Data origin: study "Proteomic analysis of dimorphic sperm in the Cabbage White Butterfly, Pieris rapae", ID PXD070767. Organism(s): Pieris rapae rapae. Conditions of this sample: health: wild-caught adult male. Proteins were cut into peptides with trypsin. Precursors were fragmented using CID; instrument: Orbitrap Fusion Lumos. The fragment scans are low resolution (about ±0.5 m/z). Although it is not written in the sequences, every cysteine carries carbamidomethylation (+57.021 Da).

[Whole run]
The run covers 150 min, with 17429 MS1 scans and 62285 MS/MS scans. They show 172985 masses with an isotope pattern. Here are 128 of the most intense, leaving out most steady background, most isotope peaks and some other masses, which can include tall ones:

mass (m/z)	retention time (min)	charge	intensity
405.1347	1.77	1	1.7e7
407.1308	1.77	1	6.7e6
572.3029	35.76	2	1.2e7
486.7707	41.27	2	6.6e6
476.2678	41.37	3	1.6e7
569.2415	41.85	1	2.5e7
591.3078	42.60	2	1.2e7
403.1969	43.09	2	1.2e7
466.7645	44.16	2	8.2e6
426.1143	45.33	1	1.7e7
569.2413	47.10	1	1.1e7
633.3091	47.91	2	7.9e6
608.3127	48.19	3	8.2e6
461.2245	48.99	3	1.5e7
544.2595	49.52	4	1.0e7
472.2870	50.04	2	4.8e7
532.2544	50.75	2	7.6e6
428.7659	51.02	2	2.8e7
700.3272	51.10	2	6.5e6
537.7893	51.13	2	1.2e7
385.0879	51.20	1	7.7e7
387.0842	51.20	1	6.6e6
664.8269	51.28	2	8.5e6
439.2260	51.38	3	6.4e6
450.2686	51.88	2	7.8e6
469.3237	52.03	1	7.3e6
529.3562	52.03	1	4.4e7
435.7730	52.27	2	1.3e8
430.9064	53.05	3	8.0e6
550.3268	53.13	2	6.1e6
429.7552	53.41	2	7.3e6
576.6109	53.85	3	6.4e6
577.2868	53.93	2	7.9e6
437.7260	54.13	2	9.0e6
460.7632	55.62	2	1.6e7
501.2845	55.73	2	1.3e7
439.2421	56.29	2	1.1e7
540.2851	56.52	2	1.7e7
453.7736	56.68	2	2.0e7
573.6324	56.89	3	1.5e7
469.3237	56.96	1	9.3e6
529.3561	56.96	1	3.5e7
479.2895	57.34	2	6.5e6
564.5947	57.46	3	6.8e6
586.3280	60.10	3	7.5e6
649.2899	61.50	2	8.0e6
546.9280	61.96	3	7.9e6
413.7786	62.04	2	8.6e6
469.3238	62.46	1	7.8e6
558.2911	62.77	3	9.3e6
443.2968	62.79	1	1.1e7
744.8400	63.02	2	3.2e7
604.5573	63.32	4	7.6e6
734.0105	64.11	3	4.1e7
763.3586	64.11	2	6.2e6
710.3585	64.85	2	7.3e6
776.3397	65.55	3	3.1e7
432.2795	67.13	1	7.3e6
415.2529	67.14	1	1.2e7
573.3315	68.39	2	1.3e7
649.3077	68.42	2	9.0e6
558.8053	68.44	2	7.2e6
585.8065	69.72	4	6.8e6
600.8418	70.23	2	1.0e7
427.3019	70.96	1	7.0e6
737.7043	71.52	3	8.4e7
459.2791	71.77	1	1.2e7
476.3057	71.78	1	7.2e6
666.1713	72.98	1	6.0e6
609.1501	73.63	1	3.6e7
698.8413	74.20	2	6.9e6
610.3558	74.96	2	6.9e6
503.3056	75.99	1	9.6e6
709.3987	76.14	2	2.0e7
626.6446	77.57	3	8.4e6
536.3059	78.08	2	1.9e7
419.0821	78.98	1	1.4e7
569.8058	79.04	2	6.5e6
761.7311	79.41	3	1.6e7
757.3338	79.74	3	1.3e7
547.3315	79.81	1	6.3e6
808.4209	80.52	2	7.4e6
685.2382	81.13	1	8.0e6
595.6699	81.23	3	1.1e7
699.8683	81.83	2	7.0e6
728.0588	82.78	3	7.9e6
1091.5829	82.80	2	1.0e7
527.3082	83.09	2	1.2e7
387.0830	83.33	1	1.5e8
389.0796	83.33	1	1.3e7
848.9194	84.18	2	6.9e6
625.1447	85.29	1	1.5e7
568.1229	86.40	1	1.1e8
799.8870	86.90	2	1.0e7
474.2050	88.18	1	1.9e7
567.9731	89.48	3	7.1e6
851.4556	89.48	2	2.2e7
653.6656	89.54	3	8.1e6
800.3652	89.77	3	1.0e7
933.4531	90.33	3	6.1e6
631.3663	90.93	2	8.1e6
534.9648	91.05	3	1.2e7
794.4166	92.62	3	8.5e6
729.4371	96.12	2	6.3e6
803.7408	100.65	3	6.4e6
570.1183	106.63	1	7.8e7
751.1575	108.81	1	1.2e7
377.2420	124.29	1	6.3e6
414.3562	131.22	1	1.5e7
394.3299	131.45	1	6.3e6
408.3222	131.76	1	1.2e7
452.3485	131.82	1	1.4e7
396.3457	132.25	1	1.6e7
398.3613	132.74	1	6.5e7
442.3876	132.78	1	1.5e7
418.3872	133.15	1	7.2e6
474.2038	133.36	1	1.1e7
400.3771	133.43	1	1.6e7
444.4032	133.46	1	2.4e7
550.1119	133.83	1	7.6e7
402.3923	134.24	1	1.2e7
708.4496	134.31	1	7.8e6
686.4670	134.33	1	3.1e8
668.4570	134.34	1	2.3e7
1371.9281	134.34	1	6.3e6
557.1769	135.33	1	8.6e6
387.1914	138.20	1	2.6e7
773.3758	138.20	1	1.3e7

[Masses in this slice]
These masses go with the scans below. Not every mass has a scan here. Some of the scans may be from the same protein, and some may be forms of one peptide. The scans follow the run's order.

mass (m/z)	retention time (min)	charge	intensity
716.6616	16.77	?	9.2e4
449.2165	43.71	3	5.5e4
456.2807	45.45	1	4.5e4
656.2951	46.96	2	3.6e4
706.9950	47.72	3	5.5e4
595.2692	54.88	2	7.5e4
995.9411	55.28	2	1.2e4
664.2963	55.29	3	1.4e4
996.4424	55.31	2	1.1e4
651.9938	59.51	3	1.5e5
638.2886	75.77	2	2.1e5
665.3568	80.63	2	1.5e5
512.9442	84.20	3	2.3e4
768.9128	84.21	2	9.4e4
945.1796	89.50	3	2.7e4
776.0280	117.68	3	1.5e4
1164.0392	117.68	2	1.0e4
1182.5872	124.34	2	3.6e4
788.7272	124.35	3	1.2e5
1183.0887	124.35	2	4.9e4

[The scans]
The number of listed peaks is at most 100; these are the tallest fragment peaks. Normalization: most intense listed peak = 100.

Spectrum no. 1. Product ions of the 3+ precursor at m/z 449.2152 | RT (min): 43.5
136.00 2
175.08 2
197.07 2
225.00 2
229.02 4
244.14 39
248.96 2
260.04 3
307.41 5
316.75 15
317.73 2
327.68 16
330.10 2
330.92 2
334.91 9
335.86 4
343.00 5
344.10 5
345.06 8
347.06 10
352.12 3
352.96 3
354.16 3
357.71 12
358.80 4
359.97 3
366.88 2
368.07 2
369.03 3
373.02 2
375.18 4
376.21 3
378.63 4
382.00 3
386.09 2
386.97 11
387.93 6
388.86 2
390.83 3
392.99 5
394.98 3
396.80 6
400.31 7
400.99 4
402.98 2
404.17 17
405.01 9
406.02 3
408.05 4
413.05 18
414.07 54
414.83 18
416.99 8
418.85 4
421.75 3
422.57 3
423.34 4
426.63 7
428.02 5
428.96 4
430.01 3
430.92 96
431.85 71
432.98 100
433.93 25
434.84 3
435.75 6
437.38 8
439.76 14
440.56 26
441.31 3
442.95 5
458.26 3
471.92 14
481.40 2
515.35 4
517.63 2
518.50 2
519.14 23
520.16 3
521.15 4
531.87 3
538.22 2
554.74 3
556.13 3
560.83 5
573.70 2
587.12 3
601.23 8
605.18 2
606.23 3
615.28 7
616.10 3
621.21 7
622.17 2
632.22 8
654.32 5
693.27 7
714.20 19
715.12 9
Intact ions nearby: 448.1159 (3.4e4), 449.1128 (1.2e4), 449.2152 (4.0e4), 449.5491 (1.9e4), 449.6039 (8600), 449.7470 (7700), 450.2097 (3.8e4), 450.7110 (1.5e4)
Proposed peptide: RDVDEVIDGGDR
P(correct): 0.99
Other candidates: -
Assigned peaks:
175.08	y1 +R
347.06	y3 +GD
404.17	y4 +G
519.14	y5 +D
632.22	y6 +I
316.75	y6^2+
430.92	y8^2+ +EV
714.20	b6
414.07	b7^2+ +I
471.92	b8^2+ +D
244.14	a2
520.16	y5 isotope
715.12	b6 isotope

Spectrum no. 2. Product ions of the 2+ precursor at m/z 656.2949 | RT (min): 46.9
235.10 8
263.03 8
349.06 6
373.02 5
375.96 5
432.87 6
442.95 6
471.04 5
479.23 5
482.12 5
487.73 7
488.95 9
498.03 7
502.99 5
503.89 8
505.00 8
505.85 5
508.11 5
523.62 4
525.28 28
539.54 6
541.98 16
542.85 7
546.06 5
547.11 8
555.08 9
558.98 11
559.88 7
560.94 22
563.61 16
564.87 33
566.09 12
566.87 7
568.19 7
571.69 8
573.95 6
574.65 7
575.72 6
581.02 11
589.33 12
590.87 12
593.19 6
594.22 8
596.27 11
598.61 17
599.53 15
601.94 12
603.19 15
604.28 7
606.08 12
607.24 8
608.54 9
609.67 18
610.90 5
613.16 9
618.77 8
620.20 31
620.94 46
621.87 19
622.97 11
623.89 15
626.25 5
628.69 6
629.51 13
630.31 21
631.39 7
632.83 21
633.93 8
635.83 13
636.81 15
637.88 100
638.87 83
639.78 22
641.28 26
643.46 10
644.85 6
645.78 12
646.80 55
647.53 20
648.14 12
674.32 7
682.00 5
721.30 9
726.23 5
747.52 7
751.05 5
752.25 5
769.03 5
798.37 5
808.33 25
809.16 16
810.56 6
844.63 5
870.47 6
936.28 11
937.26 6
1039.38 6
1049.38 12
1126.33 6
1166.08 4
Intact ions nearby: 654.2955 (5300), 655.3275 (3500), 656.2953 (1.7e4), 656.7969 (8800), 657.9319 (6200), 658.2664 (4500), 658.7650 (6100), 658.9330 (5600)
Proposed peptide: MMLQGSVGCNSK
P(correct): 0.99
Other candidates: -
Assigned peaks:
508.11	y4
564.87	y5 +G
751.05	y7 +SV
808.33	y8 +G
936.28	y9 +Q
1049.38	y10 +L
525.28	y10^2+
590.87	y11^2+ +M
263.03	b2 +MM
375.96	b3 +L
503.89	b4 +Q
560.94	b5 +G
648.14	b6 +S
646.80	parent-18^2+
809.16	y8 isotope
937.26	y9 isotope

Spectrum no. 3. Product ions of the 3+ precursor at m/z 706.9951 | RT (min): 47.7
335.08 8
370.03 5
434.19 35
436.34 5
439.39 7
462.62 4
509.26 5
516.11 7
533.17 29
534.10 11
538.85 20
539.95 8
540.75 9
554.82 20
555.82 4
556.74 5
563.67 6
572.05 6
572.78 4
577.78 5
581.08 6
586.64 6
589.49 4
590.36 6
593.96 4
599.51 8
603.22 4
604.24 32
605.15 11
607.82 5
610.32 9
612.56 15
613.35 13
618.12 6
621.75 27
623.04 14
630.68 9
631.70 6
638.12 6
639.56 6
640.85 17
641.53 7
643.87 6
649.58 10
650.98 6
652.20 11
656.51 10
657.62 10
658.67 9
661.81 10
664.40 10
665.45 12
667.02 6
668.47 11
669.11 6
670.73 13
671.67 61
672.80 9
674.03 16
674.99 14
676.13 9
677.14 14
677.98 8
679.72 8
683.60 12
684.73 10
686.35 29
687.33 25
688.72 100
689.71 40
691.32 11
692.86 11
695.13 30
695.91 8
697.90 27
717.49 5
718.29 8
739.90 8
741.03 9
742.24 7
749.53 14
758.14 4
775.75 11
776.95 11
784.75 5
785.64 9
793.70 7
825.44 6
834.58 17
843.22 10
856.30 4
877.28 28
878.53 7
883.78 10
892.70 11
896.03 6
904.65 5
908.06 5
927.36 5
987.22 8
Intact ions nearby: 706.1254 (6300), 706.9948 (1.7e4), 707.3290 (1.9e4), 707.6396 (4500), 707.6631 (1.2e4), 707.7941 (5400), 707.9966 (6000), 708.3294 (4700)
Proposed peptide: KYSSTACGSQTACIAVVCR
P(correct): 0.99
Other candidates: -
Assigned peaks:
335.08	y2 +CR
434.19	y3 +V
533.17	y4 +V
604.24	y5 +A
877.28	y7 +CI
638.12	b6
621.75	b12^2+
843.22	b16^2+
534.10	y4 isotope
605.15	y5 isotope

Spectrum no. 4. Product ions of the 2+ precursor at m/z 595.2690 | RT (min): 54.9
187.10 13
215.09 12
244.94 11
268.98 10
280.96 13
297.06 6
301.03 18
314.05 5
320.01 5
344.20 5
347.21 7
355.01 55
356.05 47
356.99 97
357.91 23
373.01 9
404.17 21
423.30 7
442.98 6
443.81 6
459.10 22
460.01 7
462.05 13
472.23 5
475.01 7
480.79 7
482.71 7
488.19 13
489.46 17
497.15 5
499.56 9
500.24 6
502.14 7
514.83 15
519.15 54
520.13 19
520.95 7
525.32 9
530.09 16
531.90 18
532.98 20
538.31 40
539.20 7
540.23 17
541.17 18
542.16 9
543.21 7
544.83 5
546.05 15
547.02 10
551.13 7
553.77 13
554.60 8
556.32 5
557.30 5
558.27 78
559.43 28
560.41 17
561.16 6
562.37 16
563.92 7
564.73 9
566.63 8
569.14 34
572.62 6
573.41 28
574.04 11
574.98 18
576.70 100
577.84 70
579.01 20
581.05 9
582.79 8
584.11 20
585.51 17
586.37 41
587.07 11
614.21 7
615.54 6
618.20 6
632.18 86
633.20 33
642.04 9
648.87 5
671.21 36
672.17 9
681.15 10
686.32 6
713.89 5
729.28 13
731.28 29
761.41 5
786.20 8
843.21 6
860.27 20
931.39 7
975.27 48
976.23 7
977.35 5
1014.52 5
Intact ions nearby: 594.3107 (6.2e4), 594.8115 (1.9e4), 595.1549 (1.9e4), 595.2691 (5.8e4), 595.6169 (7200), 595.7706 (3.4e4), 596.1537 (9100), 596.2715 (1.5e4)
Compared with scan 1, this peptide measures about 156.10 Da lighter. The peaks in common include scan 1's y3, y4, y5 and y6. Moved by the same mass: scan 1's b6 to 558.27 (b5 here).
Proposed peptide: DVDEVIDGGDR
P(correct): 0.99
Other candidates: -
Assigned peaks:
347.21	y3 +GDR
404.17	y4 +G
519.15	y5 +D
632.18	y6 +I
731.28	y7 +V
860.27	y8 +E
975.27	y9 +D
488.19	y9^2+
215.09	b2 +DV
459.10	b4 +DE
558.27	b5 +V
671.21	b6 +I
786.20	b7 +D
502.14	y5-17
614.21	y6-18
540.23	b5-18
187.10	a2
586.37	parent-18^2+
460.01	b4 isotope
520.13	y5 isotope
559.43	b5 isotope
633.20	y6 isotope
672.17	b6 isotope
976.23	y9 isotope

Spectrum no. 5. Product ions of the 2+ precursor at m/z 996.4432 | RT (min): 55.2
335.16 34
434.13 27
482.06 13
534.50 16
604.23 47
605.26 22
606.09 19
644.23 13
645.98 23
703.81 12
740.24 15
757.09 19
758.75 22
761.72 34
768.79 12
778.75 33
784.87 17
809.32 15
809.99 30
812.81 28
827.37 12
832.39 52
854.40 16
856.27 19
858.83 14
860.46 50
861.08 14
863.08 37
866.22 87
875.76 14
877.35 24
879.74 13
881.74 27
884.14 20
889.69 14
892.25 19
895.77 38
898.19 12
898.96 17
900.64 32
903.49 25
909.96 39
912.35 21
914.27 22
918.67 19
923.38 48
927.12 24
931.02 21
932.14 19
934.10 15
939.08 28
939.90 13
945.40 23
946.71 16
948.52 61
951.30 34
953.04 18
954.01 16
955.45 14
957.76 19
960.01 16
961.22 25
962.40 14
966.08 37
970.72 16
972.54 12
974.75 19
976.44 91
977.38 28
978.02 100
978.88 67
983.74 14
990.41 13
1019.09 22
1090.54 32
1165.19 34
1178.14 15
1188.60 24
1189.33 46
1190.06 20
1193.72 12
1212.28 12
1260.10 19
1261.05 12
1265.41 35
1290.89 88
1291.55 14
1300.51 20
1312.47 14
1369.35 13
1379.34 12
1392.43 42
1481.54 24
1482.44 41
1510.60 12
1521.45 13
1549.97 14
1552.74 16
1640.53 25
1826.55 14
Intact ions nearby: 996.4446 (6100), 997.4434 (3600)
Proposed peptide: YSSTACGSQTACIAVVCR at M+1
P(correct): 0.65
Other candidates: -
Assigned peaks:
335.16	y2 +CR
434.13	y3 +V
604.23	y5 +AV
877.35	y7 +CI
948.52	y8 +A
1481.54	y13
1552.74	y14 +A
827.37	y15^2+ +T
605.26	y5 isotope

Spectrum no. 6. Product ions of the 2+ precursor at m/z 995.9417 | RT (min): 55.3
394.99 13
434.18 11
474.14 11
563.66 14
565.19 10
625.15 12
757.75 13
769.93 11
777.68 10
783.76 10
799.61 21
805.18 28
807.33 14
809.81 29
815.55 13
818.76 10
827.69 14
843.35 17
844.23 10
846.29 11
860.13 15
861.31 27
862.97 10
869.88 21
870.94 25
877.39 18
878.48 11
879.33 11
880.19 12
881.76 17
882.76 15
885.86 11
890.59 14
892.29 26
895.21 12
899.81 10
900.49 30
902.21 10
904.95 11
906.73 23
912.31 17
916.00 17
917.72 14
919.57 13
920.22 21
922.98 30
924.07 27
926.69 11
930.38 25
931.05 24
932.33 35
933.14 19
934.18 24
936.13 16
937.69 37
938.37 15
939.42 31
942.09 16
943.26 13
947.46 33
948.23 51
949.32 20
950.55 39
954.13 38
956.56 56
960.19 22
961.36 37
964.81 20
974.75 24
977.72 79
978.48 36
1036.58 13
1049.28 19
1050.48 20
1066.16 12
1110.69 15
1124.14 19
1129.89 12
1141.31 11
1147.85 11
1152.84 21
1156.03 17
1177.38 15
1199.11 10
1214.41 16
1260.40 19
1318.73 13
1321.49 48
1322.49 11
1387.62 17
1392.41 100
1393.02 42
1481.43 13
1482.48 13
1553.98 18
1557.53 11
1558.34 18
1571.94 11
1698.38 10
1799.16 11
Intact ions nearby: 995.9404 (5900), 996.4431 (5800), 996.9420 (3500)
Proposed peptide: YSSTACGSQTACIAVVCR
P(correct): 0.90
Other candidates: -
Assigned peaks:
434.18	y3 +VCR
877.39	y7
948.23	y8 +A
1177.38	y10 +QT
1321.49	y12 +GS
870.94	y16^2+
1387.62	b13
1557.53	b15 +AV
930.38	y8-18
878.48	y7 isotope
949.32	y8 isotope
1322.49	y12 isotope

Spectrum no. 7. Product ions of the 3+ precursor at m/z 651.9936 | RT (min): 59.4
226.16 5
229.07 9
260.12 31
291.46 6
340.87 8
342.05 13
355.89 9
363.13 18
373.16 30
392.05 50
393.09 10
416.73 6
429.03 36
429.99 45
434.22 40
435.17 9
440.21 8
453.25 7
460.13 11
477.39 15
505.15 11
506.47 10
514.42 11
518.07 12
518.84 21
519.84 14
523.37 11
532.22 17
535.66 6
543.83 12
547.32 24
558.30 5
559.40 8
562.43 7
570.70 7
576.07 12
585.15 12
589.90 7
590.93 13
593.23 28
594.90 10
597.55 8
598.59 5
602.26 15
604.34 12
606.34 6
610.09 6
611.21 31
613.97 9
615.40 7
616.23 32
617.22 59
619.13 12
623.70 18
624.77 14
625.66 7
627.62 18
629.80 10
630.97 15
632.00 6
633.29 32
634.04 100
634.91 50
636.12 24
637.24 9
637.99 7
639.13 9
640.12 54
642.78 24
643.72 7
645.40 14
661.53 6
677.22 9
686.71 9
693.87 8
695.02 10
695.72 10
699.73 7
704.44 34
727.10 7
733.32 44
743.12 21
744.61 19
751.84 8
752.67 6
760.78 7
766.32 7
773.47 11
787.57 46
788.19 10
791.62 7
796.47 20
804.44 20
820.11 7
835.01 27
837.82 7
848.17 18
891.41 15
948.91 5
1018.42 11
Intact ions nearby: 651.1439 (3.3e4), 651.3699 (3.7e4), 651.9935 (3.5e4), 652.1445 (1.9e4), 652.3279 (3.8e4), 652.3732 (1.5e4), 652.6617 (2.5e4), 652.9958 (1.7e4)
Proposed peptide: EGKYPQCSLSAVSLATSR
P(correct): 0.90
Other candidates: -
Assigned peaks:
363.13	y3 +TSR
434.22	y4 +A
547.32	y5 +L
733.32	y7 +VS
804.44	y8 +A
891.41	y9 +S
532.22	b9^2+
611.21	b11^2+ +SA
704.44	b13^2+ +VS
760.78	b14^2+ +L
796.47	b15^2+ +A
558.30	b5-17
523.37	b9-18^2+
751.84	b14-18^2+
787.57	b15-18^2+
435.17	y4 isotope

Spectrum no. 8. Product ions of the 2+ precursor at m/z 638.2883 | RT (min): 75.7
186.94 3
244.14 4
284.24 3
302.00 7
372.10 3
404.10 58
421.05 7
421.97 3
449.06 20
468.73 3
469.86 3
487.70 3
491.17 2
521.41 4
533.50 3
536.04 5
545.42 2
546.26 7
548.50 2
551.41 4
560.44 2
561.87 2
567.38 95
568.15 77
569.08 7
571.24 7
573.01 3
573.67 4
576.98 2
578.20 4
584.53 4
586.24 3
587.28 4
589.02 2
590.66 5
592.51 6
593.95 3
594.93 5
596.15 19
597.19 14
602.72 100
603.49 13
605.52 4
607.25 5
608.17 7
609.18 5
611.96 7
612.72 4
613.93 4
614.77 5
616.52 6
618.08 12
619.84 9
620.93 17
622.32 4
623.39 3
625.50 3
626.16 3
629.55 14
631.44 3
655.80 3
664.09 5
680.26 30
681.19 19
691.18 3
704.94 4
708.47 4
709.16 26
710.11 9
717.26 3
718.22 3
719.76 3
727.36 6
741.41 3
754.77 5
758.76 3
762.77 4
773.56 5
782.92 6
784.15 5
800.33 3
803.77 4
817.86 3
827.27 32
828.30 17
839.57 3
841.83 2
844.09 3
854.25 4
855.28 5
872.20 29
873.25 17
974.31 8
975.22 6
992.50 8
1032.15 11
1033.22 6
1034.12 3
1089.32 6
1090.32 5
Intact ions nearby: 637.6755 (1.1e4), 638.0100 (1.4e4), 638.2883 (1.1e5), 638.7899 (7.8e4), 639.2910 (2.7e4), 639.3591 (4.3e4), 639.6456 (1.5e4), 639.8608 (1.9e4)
Proposed peptide: GEDFFLYCPK
P(correct): 0.99
Other candidates: -
Assigned peaks:
244.14	y2 +PK
404.10	y3 +C
567.38	y4 +Y
680.26	y5 +L
827.27	y6 +F
974.31	y7 +F
1089.32	y8 +D
186.94	b2 +GE
302.00	b3 +D
449.06	b4 +F
596.15	b5 +F
709.16	b6 +L
872.20	b7 +Y
578.20	b5-18
691.18	b6-18
854.25	b7-18
421.05	a4
710.11	b6 isotope
828.30	y6 isotope
873.25	b7 isotope
975.22	y7 isotope
1090.32	y8 isotope

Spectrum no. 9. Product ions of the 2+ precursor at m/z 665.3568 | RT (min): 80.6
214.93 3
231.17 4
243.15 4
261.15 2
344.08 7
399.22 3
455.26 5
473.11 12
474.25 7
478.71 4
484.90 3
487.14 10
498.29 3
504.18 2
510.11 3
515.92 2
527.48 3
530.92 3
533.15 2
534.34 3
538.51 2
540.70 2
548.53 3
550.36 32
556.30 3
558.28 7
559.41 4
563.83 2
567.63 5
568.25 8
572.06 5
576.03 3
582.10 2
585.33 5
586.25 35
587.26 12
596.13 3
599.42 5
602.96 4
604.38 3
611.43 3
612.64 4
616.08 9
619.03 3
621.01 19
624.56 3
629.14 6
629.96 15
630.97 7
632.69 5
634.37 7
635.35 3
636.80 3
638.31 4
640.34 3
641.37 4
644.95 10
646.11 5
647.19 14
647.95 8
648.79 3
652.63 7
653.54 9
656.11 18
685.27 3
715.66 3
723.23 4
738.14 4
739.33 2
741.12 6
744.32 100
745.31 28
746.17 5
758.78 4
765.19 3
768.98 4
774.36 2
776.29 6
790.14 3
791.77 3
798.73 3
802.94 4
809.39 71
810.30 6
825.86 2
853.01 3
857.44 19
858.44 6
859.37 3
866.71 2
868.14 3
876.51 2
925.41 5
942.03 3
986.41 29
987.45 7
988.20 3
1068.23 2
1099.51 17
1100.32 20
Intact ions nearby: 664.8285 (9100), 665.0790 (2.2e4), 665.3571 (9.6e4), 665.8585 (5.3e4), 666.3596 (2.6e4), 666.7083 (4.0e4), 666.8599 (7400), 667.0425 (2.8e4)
Proposed peptide: VMIELPEIETR
P(correct): 0.50
Other candidates: VMIELPELETR (prob. 0.50)
The sequence fits with Ile and with Leu.
Assigned peaks (best match):
647.19	y5
744.32	y6 +P
857.44	y7 +L
986.41	y8 +E
1099.51	y9 +I
550.36	y9^2+
616.08	y10^2+ +M
344.08	b3 +VMI
473.11	b4 +E
586.25	b5 +L
925.41	b8 +PEI
568.25	b5-18
656.11	parent-18^2+
587.26	b5 isotope
745.31	y6 isotope
858.44	y7 isotope
987.45	y8 isotope

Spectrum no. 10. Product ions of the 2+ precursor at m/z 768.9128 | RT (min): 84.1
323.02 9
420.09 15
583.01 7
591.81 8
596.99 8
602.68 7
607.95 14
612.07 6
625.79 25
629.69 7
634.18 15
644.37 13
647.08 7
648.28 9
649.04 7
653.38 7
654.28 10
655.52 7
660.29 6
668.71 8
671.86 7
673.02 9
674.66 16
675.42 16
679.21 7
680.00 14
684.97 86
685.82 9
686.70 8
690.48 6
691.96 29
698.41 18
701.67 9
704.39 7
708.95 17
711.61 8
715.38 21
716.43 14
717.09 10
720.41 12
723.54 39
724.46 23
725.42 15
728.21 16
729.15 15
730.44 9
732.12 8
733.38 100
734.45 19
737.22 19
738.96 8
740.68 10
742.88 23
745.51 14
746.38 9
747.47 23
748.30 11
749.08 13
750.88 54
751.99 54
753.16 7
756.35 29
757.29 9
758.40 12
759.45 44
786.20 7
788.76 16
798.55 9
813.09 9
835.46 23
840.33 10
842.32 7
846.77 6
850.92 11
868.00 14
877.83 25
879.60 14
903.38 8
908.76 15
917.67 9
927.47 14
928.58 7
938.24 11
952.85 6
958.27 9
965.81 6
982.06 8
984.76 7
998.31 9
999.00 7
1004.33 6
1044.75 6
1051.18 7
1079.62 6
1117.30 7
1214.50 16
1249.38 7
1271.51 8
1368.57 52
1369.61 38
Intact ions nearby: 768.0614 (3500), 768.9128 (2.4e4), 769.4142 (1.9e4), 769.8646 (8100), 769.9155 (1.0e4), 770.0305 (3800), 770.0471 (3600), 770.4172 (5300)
Proposed peptide: APPGPTIDQLMQLR
P(correct): 0.99
Other candidates: -
Assigned peaks:
660.29	y5
607.95	y10^2+
1368.57	y12 +PG
684.97	y12^2+
733.38	y13^2+ +P
759.45	parent-18^2+
1369.61	y12 isotope

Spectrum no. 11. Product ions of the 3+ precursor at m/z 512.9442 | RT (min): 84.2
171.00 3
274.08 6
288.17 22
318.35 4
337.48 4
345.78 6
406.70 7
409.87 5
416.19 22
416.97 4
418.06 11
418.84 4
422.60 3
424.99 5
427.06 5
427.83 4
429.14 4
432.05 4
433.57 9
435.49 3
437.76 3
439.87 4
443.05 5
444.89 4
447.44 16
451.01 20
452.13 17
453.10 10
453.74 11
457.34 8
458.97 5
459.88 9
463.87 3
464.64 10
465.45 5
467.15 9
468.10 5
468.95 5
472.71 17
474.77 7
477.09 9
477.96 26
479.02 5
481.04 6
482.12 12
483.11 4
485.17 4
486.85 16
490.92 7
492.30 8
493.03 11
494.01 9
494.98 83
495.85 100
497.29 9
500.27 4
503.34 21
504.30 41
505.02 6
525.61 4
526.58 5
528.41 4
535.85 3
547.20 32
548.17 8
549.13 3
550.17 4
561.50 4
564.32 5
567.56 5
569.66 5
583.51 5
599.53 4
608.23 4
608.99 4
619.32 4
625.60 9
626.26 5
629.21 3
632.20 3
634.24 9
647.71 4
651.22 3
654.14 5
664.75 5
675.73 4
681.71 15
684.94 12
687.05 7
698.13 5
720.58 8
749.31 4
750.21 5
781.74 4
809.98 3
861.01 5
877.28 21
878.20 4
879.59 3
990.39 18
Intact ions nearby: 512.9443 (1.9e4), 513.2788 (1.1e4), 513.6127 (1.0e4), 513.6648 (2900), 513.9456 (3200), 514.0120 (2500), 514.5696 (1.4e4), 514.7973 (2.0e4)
Proposed peptide: APPGPTIDQLMQLR
P(correct): 0.99
Other candidates: -
Assigned peaks:
288.17	y2 +LR
416.19	y3 +Q
547.20	y4 +M
684.94	y12^2+
634.24	b7
749.31	b8 +D
877.28	b9 +Q
990.39	b10 +L
495.85	b10^2+
625.60	b12^2+ +MQ
681.71	b13^2+ +L
486.85	b10-18^2+
548.17	y4 isotope
878.20	b9 isotope

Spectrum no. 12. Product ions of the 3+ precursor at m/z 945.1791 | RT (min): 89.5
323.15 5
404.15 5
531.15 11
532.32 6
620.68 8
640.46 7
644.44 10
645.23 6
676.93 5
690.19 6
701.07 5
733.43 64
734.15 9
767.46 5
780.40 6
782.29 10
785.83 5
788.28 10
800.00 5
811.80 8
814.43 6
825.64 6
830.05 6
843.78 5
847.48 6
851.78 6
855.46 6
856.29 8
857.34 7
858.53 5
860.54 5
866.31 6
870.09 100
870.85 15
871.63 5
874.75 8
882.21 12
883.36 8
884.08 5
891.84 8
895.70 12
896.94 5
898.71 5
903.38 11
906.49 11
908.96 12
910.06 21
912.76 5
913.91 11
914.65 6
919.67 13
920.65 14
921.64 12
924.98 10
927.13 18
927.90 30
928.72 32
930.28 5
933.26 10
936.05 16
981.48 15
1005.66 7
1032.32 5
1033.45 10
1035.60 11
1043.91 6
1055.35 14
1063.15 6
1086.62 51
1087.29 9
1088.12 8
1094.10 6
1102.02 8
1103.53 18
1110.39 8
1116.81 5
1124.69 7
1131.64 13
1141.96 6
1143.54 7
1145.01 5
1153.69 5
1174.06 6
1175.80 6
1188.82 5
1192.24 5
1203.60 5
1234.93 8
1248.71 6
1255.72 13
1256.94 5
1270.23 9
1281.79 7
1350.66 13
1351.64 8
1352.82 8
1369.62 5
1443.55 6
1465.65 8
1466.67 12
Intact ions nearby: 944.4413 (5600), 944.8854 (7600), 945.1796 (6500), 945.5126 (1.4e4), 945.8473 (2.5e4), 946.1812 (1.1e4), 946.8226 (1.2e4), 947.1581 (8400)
Proposed peptide: EPPPQLPLAPEKAPPGPTIDQLMQLR
P(correct): 0.90
Other candidates: -
Assigned peaks:
788.28	y6
903.38	y7 +D
981.48	y18^2+
1086.62	y20^2+ +PL
1255.72	y23^2+ +PQL
870.09	y24^3+ +P
782.29	b15^2+
531.15	b5-18
644.44	b6-18
855.46	b8-17
733.43	y13^2+ or b14^2+
1350.66	y12-18 or b13-18

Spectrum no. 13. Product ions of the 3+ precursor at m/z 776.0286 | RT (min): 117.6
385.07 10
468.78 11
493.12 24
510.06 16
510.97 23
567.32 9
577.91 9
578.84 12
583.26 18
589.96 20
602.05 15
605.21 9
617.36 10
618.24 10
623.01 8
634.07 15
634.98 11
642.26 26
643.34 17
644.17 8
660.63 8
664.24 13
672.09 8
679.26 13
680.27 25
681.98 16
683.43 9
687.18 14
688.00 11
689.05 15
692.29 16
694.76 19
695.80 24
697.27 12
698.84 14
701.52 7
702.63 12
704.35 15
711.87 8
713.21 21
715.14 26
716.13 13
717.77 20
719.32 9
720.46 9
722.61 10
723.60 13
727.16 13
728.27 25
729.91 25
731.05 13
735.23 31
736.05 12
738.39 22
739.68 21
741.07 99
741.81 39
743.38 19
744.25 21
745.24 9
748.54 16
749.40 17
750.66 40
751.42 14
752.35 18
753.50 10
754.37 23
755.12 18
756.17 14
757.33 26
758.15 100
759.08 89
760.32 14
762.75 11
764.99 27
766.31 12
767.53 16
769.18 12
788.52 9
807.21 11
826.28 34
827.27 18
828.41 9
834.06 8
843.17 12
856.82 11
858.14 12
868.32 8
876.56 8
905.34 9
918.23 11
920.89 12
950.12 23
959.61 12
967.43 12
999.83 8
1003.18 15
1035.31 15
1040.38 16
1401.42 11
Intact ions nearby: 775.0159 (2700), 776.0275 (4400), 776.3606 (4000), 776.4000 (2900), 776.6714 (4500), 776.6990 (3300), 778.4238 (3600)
Proposed peptide: AWNDDILDETLDVGWNFFR
P(correct): 0.99
Other candidates: -
Assigned peaks:
583.26	y4
769.18	y5 +W
826.28	y6 +G
1040.38	y8 +DV
1035.31	y17^2+
701.52	b12^2+
750.66	b13^2+ +V
1003.18	b17^2+
741.07	y12-18^2+
697.27	b6-18
741.81	b13-18^2+
692.29	y11^2+ or b12-18^2+
827.27	y6 isotope

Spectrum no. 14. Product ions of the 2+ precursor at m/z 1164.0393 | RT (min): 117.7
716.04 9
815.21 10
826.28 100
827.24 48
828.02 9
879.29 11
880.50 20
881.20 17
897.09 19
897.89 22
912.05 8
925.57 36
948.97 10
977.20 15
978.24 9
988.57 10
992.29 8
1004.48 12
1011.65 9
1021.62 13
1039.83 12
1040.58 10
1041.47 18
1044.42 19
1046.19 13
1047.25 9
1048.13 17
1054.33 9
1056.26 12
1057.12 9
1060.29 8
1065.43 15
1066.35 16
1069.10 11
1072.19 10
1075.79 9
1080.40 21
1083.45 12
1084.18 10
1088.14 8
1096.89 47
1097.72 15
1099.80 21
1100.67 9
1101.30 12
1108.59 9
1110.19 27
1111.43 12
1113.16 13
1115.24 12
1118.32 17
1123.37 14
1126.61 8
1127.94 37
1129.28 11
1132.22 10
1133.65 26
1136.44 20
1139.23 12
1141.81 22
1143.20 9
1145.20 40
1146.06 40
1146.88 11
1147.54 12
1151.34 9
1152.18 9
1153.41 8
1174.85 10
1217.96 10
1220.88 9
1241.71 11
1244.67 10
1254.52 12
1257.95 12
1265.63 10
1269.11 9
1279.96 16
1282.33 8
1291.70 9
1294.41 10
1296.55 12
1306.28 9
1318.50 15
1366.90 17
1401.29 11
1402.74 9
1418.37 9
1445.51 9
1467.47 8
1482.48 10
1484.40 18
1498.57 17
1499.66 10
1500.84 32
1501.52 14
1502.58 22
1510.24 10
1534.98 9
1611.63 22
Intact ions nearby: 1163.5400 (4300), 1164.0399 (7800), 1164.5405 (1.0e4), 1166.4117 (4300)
Proposed peptide: AWNDDILDETLDVGWNFFR at M+1
P(correct): 0.98
Other candidates: -
Assigned peaks:
826.28	y6
925.57	y7 +V
1254.52	y10 +TLD
1498.57	y12 +DE
1611.63	y13 +L
1127.94	y18^2+
1500.84	b13
1054.33	b9-18
1482.48	b13-18
827.24	y6 isotope
1499.66	y12 isotope

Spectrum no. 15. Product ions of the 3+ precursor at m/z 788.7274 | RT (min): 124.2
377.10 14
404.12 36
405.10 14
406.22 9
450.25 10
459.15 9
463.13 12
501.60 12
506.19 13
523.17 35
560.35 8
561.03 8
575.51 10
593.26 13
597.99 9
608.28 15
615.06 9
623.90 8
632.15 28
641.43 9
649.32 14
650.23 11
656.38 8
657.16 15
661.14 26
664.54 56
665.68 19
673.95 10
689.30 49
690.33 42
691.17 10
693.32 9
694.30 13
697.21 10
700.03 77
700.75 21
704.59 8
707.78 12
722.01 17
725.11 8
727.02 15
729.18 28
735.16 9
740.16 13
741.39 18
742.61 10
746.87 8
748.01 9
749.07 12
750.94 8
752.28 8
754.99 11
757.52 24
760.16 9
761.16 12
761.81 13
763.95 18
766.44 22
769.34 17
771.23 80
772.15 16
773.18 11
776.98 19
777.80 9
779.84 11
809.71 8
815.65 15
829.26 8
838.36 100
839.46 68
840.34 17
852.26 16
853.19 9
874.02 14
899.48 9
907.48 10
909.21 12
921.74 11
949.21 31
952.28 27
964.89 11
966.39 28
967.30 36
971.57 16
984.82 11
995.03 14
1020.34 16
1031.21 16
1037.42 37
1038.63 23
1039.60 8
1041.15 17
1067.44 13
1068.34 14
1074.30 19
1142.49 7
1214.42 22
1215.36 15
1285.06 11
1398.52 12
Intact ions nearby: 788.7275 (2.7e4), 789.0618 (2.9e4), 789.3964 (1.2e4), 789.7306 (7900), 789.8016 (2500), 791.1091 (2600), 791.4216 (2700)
Proposed peptide: YAGITSFVLDFLANYGDLDAAK
P(correct): 0.99
Other candidates: -
Assigned peaks:
404.12	y4
632.15	y6 +DL
689.30	y7 +G
852.26	y8 +Y
966.39	y9 +N
1037.42	y10 +A
649.32	y12^2+ +FL
506.19	b5
593.26	b6 +S
740.16	b7 +F
1067.44	b10 +VLD
1214.42	b11 +F
664.54	b12^2+ +L
1398.52	b13 +A
700.03	b13^2+
838.36	b15^2+ +NY
853.19	y8 isotope
1215.36	b11 isotope

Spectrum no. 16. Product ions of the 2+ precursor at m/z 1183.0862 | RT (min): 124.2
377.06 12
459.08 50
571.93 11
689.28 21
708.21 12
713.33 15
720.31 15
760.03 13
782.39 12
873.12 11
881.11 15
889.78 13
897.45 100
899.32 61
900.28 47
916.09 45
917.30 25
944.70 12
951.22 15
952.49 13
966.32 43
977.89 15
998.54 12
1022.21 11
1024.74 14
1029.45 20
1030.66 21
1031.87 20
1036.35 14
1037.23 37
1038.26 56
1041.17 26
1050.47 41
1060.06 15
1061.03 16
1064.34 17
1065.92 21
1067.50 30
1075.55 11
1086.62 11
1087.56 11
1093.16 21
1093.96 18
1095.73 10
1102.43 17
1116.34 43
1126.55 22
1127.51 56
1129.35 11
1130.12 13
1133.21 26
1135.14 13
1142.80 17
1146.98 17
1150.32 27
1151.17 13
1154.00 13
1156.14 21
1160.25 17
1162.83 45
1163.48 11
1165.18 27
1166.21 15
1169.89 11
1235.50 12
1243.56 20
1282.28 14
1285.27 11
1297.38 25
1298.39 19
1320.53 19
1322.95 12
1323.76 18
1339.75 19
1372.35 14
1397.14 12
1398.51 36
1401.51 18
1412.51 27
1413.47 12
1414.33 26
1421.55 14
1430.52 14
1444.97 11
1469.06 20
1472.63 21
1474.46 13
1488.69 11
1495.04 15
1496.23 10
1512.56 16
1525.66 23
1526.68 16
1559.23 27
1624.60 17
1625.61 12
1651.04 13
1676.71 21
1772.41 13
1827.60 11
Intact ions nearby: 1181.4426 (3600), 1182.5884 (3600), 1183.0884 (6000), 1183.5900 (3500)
Proposed peptide: YAGITSFVLDFLANYGDLDAAK at M+1
P(correct): 0.60
Other candidates: YAGITSFVLDFLAN(deam)YGDLDAAK (prob. 0.05)
A deamidated peptide is hard to tell from a heavier isotope of the unmodified one.
Assigned peaks (best match):
689.28	y7
966.32	y9 +NY
1037.23	y10 +A
1150.32	y11 +L
1297.38	y12 +F
1412.51	y13 +D
1525.66	y14 +L
1624.60	y15 +V
952.49	b9
1067.50	b10 +D
1398.51	b13 +FLA
1512.56	b14 +N
377.06	a4
1151.17	y11 isotope
1298.39	y12 isotope
1413.47	y13 isotope
1526.68	y14 isotope
1625.61	y15 isotope

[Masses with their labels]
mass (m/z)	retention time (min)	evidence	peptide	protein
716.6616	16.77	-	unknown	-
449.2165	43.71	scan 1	RDVDEVIDGGDR	a variant or close relative of Uncharacterized protein (A0A9P0XEY5)
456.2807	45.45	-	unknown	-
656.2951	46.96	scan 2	MMLQGSVGCNSK	Uncharacterized protein (A0A9P0XEY5)
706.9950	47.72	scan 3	KYSSTACGSQTACIAVVCR	Uncharacterized protein (A0A9P0XEY5)
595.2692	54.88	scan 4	DVDEVIDGGDR	a variant or close relative of Uncharacterized protein (A0A9P0XEY5)
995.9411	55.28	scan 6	YSSTACGSQTACIAVVCR	Uncharacterized protein (A0A9P0XEY5)
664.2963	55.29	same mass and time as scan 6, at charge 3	YSSTACGSQTACIAVVCR	Uncharacterized protein (A0A9P0XEY5)
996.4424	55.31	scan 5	YSSTACGSQTACIAVVCR at M+1 (uncertain)	Uncharacterized protein (A0A9P0XEY5), if the peptide is right
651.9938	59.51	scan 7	EGKYPQCSLSAVSLATSR	Uncharacterized protein (A0A9P0XEY5)
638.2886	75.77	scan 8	GEDFFLYCPK	Uncharacterized protein (A0A9P0XEY5)
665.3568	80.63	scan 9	VMIELPEIETR (I or L uncertain)	Uncharacterized protein (A0A9P0XEY5)
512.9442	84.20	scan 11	APPGPTIDQLMQLR	Uncharacterized protein (A0A9P0XEY5)
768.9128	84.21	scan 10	APPGPTIDQLMQLR	Uncharacterized protein (A0A9P0XEY5)
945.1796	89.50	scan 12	EPPPQLPLAPEKAPPGPTIDQLMQLR	Uncharacterized protein (A0A9P0XEY5)
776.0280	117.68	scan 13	AWNDDILDETLDVGWNFFR	Uncharacterized protein (A0A9P0XEY5)
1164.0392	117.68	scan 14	AWNDDILDETLDVGWNFFR at M+1	Uncharacterized protein (A0A9P0XEY5)
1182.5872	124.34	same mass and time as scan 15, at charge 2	YAGITSFVLDFLANYGDLDAAK	Uncharacterized protein (A0A9P0XEY5)
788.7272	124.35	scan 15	YAGITSFVLDFLANYGDLDAAK	Uncharacterized protein (A0A9P0XEY5)
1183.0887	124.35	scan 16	YAGITSFVLDFLANYGDLDAAK at M+1 (uncertain)	Uncharacterized protein (A0A9P0XEY5), if the peptide is right

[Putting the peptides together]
- Scans 1, 2, 3, 4, 6, 7, 8, 9, 10, 11, 12, 13, 14 and 15: 12 peptides of Uncharacterized protein (PIBRA_LOCUS8765, A0A9P0XEY5, Pieris brassicae) or of its close relatives. Scans 5 and 16 may belong here too.